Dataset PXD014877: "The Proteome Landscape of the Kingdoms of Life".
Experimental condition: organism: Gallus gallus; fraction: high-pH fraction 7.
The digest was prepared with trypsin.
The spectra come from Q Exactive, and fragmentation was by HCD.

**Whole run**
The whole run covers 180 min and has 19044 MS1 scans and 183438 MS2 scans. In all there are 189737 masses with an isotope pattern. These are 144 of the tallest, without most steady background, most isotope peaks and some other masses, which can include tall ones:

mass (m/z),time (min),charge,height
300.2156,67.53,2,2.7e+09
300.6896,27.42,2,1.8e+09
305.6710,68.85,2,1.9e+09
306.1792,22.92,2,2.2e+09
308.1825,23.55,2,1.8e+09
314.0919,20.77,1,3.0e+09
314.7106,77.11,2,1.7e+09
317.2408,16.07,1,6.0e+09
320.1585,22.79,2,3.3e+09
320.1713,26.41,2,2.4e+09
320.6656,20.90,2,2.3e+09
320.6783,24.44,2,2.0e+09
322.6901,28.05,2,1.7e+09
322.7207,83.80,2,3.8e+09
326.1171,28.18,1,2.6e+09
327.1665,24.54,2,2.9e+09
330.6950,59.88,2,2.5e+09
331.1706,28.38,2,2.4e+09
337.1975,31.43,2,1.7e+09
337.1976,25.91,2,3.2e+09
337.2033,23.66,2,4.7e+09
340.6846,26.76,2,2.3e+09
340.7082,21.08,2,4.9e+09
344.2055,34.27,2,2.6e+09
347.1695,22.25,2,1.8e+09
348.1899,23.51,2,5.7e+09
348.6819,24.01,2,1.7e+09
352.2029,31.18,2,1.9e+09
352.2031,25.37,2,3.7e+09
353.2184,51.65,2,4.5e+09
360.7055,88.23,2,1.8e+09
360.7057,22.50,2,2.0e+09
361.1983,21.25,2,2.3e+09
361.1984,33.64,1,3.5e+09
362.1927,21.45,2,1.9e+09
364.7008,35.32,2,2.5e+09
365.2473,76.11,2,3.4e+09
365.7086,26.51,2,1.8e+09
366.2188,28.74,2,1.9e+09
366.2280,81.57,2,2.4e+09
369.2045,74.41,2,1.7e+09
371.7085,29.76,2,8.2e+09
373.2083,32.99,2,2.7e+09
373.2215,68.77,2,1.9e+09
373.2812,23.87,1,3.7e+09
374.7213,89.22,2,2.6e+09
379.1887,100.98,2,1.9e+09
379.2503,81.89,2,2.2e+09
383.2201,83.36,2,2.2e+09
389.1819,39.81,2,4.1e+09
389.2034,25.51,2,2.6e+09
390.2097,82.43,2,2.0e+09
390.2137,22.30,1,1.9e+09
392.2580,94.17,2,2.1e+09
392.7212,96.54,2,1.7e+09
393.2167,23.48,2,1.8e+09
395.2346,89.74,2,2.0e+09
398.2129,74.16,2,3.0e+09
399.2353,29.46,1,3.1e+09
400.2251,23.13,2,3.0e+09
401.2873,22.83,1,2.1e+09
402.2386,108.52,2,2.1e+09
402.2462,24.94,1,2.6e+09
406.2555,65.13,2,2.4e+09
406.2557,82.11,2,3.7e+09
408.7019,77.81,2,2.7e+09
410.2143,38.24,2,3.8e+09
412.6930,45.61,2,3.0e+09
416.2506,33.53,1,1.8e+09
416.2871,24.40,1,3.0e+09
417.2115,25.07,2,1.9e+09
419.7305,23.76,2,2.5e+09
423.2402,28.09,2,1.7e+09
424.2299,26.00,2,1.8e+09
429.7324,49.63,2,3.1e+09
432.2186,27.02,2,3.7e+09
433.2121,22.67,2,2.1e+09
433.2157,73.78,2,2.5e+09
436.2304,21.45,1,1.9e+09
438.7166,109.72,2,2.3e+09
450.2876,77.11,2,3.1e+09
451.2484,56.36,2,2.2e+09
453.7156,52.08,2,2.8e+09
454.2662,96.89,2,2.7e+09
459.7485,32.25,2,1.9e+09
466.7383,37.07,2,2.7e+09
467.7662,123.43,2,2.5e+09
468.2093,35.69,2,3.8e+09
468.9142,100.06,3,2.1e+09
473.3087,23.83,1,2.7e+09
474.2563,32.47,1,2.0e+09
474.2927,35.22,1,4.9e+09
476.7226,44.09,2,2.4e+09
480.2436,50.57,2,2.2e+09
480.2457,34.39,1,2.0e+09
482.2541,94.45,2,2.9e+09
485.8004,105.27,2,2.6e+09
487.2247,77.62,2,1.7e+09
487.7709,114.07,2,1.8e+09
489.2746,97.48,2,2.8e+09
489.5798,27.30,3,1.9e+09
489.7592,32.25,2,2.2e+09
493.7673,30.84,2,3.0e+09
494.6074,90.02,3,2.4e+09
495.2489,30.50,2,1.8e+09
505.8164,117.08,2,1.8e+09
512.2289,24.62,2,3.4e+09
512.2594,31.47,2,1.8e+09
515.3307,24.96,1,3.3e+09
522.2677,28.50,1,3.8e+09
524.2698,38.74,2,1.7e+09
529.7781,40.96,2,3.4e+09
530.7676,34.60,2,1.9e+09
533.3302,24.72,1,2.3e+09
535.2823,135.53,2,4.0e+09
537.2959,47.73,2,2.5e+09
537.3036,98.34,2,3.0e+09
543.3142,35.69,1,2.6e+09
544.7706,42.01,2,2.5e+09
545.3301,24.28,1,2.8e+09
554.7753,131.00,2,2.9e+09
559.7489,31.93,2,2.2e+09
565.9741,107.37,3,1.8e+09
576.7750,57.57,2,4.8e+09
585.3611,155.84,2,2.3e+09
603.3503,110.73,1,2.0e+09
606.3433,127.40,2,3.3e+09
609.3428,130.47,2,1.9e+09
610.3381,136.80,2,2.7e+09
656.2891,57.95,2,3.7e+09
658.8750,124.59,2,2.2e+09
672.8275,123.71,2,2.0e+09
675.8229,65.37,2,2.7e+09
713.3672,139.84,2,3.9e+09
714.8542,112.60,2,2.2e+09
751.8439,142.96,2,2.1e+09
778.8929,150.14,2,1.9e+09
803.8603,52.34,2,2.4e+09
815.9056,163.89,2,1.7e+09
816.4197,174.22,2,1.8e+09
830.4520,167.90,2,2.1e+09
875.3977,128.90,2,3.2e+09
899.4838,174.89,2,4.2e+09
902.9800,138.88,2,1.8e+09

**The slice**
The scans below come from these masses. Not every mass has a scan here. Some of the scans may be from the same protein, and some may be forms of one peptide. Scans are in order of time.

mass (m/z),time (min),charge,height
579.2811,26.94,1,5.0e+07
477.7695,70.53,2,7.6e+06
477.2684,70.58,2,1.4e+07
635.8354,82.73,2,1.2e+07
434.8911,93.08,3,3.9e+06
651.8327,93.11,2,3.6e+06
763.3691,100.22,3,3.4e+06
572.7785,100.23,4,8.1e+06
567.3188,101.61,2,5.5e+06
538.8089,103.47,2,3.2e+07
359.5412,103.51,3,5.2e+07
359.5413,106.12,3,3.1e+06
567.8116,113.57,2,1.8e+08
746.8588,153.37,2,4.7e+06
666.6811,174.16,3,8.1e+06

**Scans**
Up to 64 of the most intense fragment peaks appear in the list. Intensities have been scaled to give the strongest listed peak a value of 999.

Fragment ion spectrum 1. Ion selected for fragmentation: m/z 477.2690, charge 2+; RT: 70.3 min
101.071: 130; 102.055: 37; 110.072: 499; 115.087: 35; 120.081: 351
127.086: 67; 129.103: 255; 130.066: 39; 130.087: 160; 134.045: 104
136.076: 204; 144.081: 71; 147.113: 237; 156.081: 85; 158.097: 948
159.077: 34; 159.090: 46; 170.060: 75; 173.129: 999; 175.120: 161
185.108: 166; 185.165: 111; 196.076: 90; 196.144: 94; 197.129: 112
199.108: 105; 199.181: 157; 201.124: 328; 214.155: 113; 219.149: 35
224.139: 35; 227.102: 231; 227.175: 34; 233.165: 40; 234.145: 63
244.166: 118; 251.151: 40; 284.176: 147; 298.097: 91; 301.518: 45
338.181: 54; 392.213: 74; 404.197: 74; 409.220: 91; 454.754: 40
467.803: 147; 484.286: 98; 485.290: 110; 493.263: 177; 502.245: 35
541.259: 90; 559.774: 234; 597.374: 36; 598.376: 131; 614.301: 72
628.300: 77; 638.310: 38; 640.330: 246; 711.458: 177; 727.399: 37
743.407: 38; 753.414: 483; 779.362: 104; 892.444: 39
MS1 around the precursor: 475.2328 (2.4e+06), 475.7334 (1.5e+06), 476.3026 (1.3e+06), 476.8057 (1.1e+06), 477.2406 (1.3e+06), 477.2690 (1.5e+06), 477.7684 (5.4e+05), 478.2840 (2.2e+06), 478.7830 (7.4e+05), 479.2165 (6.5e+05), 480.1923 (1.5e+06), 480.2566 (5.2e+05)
Peak identities: 147.11 [y1]; 234.15 [y2]; 392.21 [y4]; 493.26 [y5]; 640.33 [y6]; 753.41 [y7]; 201.12 [b2]; 129.10 [y1-H2O]; 130.09 [y1-NH3]; 173.13 [a2]; 120.08 [imm. F]
Hits:
* TVLFTSASK: 0.99
From: Exosome RNA helicase MTR4 (SKIV2L2, A0A8V0YUC5)

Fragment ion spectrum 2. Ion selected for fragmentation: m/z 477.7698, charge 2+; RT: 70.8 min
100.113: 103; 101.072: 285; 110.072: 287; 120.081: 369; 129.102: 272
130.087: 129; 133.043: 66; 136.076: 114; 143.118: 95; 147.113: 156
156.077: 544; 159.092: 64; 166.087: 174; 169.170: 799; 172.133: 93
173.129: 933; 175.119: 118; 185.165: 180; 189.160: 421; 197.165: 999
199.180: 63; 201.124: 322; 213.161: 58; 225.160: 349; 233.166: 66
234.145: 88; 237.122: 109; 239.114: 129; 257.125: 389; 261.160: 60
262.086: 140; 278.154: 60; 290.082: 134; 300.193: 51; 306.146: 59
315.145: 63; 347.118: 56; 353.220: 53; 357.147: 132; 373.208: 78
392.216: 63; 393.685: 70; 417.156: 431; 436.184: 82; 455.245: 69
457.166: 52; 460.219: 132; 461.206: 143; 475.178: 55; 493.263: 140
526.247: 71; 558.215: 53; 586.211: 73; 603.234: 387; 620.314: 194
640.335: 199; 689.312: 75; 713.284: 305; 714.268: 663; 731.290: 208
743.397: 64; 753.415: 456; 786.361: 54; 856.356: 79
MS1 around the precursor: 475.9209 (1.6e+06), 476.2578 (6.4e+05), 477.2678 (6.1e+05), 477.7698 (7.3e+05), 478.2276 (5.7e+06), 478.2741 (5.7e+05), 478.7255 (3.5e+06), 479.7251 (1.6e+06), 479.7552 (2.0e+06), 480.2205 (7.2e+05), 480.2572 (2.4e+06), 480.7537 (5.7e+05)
Peak identities: 147.11 [y1]; 234.15 [y2]; 392.22 [y4]; 493.26 [y5]; 640.34 [y6]; 753.42 [y7]; 201.12 [b2]; 129.10 [y1-H2O]; 130.09 [y1-NH3]; 173.13 [a2]; 120.08 [imm. F]
Hits:
* TVLFTSASK isolated at M+1: 0.99
From: Exosome RNA helicase MTR4 (SKIV2L2, A0A8V0YUC5)

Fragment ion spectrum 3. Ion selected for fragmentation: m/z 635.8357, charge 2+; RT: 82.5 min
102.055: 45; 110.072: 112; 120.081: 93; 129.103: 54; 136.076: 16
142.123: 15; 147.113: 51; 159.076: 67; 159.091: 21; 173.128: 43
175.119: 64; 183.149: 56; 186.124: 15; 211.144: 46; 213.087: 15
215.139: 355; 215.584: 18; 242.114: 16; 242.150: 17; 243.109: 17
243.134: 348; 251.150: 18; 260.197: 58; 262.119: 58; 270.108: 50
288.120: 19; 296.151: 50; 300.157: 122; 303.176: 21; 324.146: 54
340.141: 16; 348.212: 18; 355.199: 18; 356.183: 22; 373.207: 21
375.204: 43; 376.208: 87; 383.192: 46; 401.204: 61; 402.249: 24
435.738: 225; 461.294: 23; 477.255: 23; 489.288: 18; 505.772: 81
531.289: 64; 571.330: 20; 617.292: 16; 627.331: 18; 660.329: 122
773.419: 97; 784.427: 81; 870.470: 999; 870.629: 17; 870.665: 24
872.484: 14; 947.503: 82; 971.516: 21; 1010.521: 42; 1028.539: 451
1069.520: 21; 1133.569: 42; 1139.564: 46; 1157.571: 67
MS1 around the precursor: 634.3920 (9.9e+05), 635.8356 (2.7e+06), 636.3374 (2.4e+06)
Peak identities: 175.12 [y1]; 303.18 [y2]; 402.25 [y3]; 531.29 [y4]; 660.33 [y5]; 773.42 [y6]; 870.47 [y7]; 435.74 [y7²⁺]; 971.52 [y8]; 1028.54 [y9]; 1157.57 [y10]; 243.13 [b2]; 300.16 [b3]; 401.20 [b4]; 477.26 [y8-H2O²⁺]; 1010.52 [y9-H2O]; 505.77 [y9-H2O²⁺]; 1139.56 [y10-H2O]; 383.19 [b4-H2O]; 215.14 [a2]; 373.21 [a4]; 159.08 [internal GT]; 183.15 [internal PL-CO]; 211.14 [internal PL]; 270.11 [internal EGT-H2O]; 288.12 [internal EGT]; 102.06 [imm. E]
Hits:
* IEGTPLEEVQR: 0.99
From: NADH dehydrogenase [ubiquinone] 1 beta subcomplex subunit 3 (NDUFB3, A0A8V1A0F4)

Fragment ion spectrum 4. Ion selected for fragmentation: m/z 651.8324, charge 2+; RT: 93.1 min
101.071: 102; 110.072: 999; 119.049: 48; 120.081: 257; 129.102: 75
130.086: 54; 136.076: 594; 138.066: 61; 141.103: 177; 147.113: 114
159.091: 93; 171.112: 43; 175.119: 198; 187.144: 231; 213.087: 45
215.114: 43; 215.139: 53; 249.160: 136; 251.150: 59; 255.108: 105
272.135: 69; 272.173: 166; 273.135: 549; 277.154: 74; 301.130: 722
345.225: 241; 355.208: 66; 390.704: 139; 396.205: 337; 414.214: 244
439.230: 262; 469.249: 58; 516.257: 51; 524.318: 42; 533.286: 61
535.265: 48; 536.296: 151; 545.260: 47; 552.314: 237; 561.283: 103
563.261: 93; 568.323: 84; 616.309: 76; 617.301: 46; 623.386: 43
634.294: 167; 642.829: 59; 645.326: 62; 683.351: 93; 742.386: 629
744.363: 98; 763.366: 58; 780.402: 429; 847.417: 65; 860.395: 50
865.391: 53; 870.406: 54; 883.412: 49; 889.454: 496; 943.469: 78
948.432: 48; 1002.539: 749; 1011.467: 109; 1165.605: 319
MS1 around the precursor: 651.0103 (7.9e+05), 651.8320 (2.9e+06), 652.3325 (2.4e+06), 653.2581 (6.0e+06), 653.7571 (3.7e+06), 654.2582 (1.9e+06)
Peak identities: 175.12 [y1]; 345.23 [y3]; 742.39 [y8]; 889.45 [y9]; 1002.54 [y10]; 1165.61 [y11]; 301.13 [b2]; 414.21 [b3]; 561.28 [b4]; 396.21 [b3-H2O]; 273.14 [a2]; 533.29 [a4]; 642.83 [parent-H2O²⁺]; 171.11 [internal GL]; 249.16 [internal YI-CO]; 277.15 [internal YI]; 110.07 [imm. H]; 120.08 [imm. F]; 136.08 [imm. Y]
Hits:
* HYIFPAGGDGLR: 0.99
From: Exosome RNA helicase MTR4 (SKIV2L2, A0A8V0YUC5)

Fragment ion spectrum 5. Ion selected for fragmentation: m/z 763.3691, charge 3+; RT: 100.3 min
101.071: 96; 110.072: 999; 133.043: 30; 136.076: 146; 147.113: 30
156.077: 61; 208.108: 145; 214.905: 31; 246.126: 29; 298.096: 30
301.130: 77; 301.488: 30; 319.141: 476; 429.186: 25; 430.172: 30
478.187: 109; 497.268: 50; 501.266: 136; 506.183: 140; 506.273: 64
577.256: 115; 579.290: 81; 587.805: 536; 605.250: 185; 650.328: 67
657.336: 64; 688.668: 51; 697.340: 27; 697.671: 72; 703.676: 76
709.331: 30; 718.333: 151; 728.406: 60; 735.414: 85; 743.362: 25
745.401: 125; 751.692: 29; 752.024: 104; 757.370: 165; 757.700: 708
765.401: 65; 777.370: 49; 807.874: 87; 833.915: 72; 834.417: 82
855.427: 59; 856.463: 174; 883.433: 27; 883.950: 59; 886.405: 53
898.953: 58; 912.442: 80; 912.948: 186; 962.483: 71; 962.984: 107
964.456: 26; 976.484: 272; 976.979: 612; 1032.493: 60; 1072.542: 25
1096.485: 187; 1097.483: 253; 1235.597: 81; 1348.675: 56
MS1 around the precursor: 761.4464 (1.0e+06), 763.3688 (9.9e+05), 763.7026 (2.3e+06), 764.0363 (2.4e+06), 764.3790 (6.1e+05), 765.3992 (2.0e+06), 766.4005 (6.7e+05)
Peak identities: 319.14 [y2]; 657.34 [y5]; 506.27 [y8²⁺]; 587.81 [y9²⁺]; 777.37 [y12²⁺]; 833.92 [y13²⁺]; 301.13 [y2-H2O]; 429.19 [y3-H2O]; 430.17 [y3-NH3]; 497.27 [y8-H2O²⁺]; 579.29 [y9-NH3²⁺]; 208.11 [b2-H2O]; 506.18 [b4-NH3]; 605.25 [b5-NH3]; 718.33 [b6-NH3]; 1096.49 [b9-H2O]; 1097.48 [b9-NH3]; 807.87 [b13-NH3²⁺]; 912.44 [b15-H2O²⁺]; 912.95 [b15-NH3²⁺]; 976.48 [b16-H2O²⁺]; 976.98 [b16-NH3²⁺]; 101.07 [a1]; 757.37 [parent-H2O³⁺]; 757.70 [parent-NH3³⁺]; 298.10 [internal C[+57.0215]H]; 110.07 [imm. H]; 133.04 [imm. C(cam)]; 136.08 [imm. Y]; 834.42 [y13²⁺ iso1]
Hits:
* QPC[+57.0215]HVIYTDYRPTPLQHY: 0.90
From: Exosome RNA helicase MTR4 (SKIV2L2, A0A8V0YUC5)

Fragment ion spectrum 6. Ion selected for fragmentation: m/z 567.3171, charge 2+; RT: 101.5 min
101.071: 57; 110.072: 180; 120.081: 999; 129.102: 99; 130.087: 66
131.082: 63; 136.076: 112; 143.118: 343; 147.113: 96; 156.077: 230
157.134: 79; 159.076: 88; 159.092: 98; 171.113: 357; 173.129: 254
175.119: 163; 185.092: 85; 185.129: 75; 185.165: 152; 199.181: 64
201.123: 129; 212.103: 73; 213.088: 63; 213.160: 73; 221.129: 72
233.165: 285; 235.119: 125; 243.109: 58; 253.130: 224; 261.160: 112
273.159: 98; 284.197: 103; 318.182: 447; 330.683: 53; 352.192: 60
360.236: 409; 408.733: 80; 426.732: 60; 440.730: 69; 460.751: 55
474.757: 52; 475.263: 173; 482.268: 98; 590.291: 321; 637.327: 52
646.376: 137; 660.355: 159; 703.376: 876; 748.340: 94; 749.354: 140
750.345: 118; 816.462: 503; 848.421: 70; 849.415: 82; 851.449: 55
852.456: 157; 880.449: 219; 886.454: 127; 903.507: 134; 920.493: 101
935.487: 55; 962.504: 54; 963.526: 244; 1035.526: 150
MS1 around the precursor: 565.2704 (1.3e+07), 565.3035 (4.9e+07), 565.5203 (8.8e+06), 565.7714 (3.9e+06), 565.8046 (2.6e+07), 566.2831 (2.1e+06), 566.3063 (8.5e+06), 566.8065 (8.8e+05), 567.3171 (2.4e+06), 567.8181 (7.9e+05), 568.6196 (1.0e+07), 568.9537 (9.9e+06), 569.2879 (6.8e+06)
Peak identities: 175.12 [y1]; 360.24 [y2]; 475.26 [y3]; 590.29 [y4]; 703.38 [y5]; 352.19 [y5²⁺]; 816.46 [y6]; 408.73 [y6²⁺]; 963.53 [y7]; 482.27 [y7²⁺]; 171.11 [b2]; 318.18 [b3]; 143.12 [a2]; 233.17 [internal LF-CO]; 261.16 [internal LF]; 120.08 [imm. F]
Hits:
* GLFIIDDK[+57.0215]R: 0.75
* anything else: 0.25
From: thioredoxin-dependent peroxiredoxin (PRDX4, A0A8V0XCV1), if the peptide is right

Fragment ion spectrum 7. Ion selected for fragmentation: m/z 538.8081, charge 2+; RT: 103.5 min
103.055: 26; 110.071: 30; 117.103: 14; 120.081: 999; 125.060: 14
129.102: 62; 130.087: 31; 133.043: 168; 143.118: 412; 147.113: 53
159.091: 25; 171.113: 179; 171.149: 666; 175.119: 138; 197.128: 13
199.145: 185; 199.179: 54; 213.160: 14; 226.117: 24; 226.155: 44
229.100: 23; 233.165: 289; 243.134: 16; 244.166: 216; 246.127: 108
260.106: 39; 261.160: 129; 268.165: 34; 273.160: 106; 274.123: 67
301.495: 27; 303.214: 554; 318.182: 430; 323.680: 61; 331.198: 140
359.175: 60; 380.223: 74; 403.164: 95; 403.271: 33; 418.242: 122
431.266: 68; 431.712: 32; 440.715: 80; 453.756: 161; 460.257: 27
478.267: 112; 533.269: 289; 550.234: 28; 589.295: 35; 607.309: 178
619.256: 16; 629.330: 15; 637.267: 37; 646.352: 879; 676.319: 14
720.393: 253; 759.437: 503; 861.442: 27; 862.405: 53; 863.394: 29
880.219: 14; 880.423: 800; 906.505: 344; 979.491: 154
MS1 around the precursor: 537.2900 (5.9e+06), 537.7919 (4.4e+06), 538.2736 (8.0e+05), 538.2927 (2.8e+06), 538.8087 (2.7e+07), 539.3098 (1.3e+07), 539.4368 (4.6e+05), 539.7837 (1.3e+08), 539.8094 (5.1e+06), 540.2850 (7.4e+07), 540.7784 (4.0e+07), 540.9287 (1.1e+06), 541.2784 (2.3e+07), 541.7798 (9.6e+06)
Peak identities: 175.12 [y1]; 303.21 [y2]; 418.24 [y3]; 533.27 [y4]; 646.35 [y5]; 323.68 [y5²⁺]; 759.44 [y6]; 380.22 [y6²⁺]; 906.51 [y7]; 453.76 [y7²⁺]; 171.11 [b2]; 318.18 [b3]; 431.27 [b4]; 629.33 [y5-NH3]; 143.12 [a2]; 403.27 [a4]; 233.17 [internal LF-CO]; 261.16 [internal LF]; 120.08 [imm. F]
Hits:
* GLFIIDDKR: 0.99
From: thioredoxin-dependent peroxiredoxin (PRDX4, A0A8V0XCV1)
Further peaks fit a co-eluting peptide: VVC[+57.0215]LEFSPK [z=2] - 147.11 [y1]; 199.15 [b2]; 244.17 [y2]; 331.20 [y3]; 359.18 [b3]; 478.27 [y4]; 607.31 [y5]; 720.39 [y6]; 880.42 [y7]; 979.49 [y8]

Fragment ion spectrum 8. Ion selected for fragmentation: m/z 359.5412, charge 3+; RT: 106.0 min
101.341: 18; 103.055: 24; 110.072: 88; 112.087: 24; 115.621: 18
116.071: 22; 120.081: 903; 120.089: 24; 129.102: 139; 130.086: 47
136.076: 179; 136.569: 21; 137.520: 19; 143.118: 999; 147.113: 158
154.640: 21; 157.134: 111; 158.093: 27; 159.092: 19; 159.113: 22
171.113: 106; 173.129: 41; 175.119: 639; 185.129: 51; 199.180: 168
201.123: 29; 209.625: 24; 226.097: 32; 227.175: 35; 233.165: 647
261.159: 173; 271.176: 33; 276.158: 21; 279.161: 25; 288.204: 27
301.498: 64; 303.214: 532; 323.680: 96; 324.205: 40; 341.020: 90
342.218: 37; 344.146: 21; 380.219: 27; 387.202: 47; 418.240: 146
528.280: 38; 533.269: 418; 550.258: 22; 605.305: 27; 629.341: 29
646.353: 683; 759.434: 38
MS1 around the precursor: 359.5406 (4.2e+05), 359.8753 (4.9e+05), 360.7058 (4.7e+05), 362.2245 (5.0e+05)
The same neutral mass as scan 7, in a different charge state, but 2 min later. The peaks in common include that scan's y1, y2, y3, y4, y5, y5²⁺, y6 and y6²⁺.
Peak identities: 175.12 [y1]; 303.21 [y2]; 418.24 [y3]; 209.63 [y3²⁺]; 533.27 [y4]; 646.35 [y5]; 323.68 [y5²⁺]; 759.43 [y6]; 380.22 [y6²⁺]; 171.11 [b2]; 158.09 [y1-NH3]; 143.12 [a2]; 199.18 [internal II-CO]; 227.18 [internal II]; 233.17 [internal LF-CO]; 261.16 [internal LF]; 344.15 [internal IDD]; 112.09 [imm. R-NH3]; 120.08 [imm. F]
Hits:
* GLFIIDDKR: 0.99
From: thioredoxin-dependent peroxiredoxin (PRDX4, A0A8V0XCV1)

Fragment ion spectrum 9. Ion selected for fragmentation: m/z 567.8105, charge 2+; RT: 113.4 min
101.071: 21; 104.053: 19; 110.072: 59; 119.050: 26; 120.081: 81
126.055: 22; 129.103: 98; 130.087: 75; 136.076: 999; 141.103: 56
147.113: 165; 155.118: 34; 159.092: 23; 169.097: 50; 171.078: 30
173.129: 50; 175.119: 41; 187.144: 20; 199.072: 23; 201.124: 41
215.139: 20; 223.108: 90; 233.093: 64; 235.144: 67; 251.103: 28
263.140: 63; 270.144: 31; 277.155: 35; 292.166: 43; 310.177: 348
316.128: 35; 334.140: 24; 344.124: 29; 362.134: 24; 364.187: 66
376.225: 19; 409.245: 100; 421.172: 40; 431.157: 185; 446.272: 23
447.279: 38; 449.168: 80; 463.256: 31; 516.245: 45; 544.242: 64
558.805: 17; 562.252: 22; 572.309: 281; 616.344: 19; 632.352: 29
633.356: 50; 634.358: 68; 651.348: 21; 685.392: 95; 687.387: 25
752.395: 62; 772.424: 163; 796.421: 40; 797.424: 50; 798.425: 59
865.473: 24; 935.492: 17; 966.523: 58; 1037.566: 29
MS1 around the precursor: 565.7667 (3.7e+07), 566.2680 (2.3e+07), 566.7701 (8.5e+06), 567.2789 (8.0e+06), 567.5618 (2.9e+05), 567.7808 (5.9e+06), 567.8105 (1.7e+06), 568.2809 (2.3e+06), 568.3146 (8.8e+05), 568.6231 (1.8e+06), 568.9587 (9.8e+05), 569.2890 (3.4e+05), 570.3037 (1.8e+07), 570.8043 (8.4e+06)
Peak identities: 175.12 [y1]; 651.35 [y5]; 752.40 [y6]; 865.47 [y7]; 966.52 [y8]; 1037.57 [y9]; 169.10 [b2]; 270.14 [b3]; 141.10 [a2]; 558.81 [parent-H2O²⁺]; 120.08 [imm. F]
Hits:
* PATLTEVFTR: 0.85
* anything else: 0.15
From: NADH dehydrogenase [ubiquinone] 1 beta subcomplex subunit 3 (NDUFB3, A0A8V1A0F4)

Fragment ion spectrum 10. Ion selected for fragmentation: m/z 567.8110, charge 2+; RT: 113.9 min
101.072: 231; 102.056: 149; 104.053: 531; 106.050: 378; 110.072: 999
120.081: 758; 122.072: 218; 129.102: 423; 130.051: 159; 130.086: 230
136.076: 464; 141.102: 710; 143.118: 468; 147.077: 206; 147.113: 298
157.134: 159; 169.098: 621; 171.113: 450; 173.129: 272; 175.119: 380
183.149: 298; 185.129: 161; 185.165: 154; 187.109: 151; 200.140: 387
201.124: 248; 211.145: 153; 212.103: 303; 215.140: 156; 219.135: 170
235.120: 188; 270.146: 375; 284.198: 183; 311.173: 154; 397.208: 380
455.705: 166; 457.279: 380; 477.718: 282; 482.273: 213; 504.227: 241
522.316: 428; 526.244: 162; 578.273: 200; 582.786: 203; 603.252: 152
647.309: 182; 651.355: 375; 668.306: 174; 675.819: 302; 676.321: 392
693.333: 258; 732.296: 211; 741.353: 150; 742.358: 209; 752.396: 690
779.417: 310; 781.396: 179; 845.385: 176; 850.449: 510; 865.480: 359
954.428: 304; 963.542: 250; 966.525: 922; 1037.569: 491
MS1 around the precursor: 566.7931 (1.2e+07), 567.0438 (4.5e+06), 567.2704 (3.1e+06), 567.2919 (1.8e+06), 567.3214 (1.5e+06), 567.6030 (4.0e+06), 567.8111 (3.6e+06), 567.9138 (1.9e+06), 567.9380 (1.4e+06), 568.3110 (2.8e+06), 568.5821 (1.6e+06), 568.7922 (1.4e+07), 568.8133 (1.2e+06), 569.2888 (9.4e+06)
Same precursor as scan 9. The peaks in common include that scan's b2, b3, y1, y6, y7, y8 and y9.
Peak identities: 175.12 [y1]; 752.40 [y6]; 865.48 [y7]; 966.53 [y8]; 1037.57 [y9]; 169.10 [b2]; 270.15 [b3]; 141.10 [a2]; 102.06 [imm. E]; 120.08 [imm. F]
Hits:
* PATLTEVFTR: 0.99
From: NADH dehydrogenase [ubiquinone] 1 beta subcomplex subunit 3 (NDUFB3, A0A8V1A0F4)

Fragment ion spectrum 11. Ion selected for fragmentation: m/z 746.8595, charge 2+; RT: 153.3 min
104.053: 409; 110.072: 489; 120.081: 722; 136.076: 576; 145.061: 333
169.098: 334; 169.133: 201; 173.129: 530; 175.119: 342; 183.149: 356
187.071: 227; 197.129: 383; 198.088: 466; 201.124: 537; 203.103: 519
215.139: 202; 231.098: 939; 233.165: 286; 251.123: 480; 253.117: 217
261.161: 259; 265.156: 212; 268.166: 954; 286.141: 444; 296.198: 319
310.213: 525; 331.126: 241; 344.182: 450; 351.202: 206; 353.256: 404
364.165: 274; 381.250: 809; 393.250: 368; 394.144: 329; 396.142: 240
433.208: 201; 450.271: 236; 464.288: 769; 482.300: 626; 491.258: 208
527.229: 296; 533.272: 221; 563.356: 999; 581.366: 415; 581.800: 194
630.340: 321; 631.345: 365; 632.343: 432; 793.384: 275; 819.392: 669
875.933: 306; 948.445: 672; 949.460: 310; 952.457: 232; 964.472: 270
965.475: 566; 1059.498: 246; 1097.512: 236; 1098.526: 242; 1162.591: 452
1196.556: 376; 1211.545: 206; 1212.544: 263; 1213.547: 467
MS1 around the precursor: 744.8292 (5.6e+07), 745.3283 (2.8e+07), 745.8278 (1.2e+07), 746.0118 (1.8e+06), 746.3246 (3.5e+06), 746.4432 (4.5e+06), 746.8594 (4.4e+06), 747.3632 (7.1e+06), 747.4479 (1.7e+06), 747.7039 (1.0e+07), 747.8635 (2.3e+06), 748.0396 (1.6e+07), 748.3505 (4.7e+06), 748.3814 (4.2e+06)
Peak identities: 533.27 [y4]; 952.46 [y8]; 1162.59 [y10]; 581.80 [y10²⁺]; 145.06 [b2]; 331.13 [b4]; 1097.51 [b11]; 198.09 [b3-H2O]; 110.07 [imm. H]; 120.08 [imm. F]; 136.08 [imm. Y]
Hits:
* GSADPLNSAFHLTY: 0.70
* anything else: 0.30
From: Exosome RNA helicase MTR4 (SKIV2L2, A0A8V0YUC5), if the peptide is right

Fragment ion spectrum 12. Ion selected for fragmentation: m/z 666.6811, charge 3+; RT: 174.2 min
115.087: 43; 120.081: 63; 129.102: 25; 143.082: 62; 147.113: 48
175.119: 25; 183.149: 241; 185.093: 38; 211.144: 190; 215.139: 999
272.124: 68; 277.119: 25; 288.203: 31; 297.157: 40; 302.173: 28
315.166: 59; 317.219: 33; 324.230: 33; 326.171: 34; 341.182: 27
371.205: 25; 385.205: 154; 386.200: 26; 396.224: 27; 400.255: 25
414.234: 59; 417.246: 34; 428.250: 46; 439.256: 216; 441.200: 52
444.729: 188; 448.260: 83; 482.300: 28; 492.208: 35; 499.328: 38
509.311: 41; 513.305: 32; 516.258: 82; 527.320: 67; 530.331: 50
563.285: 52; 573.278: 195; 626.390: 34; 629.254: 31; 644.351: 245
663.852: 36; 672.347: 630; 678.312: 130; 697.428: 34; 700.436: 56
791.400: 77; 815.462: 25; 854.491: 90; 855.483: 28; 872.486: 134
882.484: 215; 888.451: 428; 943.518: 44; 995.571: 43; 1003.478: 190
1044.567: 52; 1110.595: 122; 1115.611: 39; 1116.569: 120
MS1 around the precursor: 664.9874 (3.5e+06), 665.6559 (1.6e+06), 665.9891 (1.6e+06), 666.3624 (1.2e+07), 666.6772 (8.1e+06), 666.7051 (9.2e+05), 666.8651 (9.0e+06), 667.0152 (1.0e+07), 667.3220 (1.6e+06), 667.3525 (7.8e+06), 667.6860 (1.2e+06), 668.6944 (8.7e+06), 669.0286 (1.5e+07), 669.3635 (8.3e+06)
Peak identities: 147.11 [y1]; 317.22 [y3]; 448.26 [y4]; 563.29 [y5]; 678.31 [y6]; 791.40 [y7]; 888.45 [y8]; 444.73 [y8²⁺]; 1003.48 [y9]; 1116.57 [y10]; 663.85 [y12²⁺]; 516.26 [b4]; 573.28 [b5]; 672.35 [b6]; 385.21 [b7²⁺]; 882.48 [b8]; 995.57 [b9]; 1110.60 [b10]; 129.10 [y1-H2O]; 644.35 [a6]; 854.49 [a8]; 183.15 [internal PL-CO]; 211.14 [internal PL]; 324.23 [internal PLL]; 326.17 [internal LDP]; 439.26 [internal PLLD]; 441.20 [internal DPID]; 120.08 [imm. F]
Hits:
* RFPDGVPLLDPIDDMGIK: 0.99
From: Exosome RNA helicase MTR4 (SKIV2L2, A0A8V0YUC5)
Further peaks fit a co-eluting peptide: AAELIANSLATAGDGLIELR [z=3] - 143.08 [b2]; 175.12 [y1]; 272.12 [b3]; 288.20 [y2]; 417.25 [y3]; 530.33 [y4]; 700.44 [y6]; 815.46 [y7]; 872.49 [y8]; 943.52 [y9]; 1044.57 [y10]; 1115.61 [y11]

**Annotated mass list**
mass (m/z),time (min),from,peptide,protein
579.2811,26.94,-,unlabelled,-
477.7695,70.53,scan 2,TVLFTSASK isolated at M+1,SKIV2L2
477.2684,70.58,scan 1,TVLFTSASK,SKIV2L2
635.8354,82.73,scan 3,IEGTPLEEVQR,NDUFB3
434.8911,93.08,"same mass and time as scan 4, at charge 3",HYIFPAGGDGLR,SKIV2L2
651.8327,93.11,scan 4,HYIFPAGGDGLR,SKIV2L2
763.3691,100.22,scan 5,QPC[+57.0215]HVIYTDYRPTPLQHY,SKIV2L2
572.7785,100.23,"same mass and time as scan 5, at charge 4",QPC[+57.0215]HVIYTDYRPTPLQHY,SKIV2L2
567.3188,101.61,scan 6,GLFIIDDK[+57.0215]R (uncertain),"PRDX4, if the peptide is right"
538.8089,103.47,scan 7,GLFIIDDKR,PRDX4
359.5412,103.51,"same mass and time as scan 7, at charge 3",GLFIIDDKR,PRDX4
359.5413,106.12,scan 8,GLFIIDDKR,PRDX4
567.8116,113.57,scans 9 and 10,PATLTEVFTR,NDUFB3
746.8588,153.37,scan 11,GSADPLNSAFHLTY (uncertain),"SKIV2L2, if the peptide is right"
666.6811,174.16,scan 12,RFPDGVPLLDPIDDMGIK,SKIV2L2

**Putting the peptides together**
- Scans 1, 2, 4, 5 and 12: 4 peptides of Exosome RNA helicase MTR4 (SKIV2L2, A0A8V0YUC5). These scans cover residues 357-384, 550-558 and 824-841 of its 1097 residues. Scan 11 may belong here too.
- Scans 3, 9 and 10: 2 peptides of NADH dehydrogenase [ubiquinone] 1 beta subcomplex subunit 3 (NDUFB3, A0A8V1A0F4). These scans cover residues 69-79 and 105-114 of its 143 residues.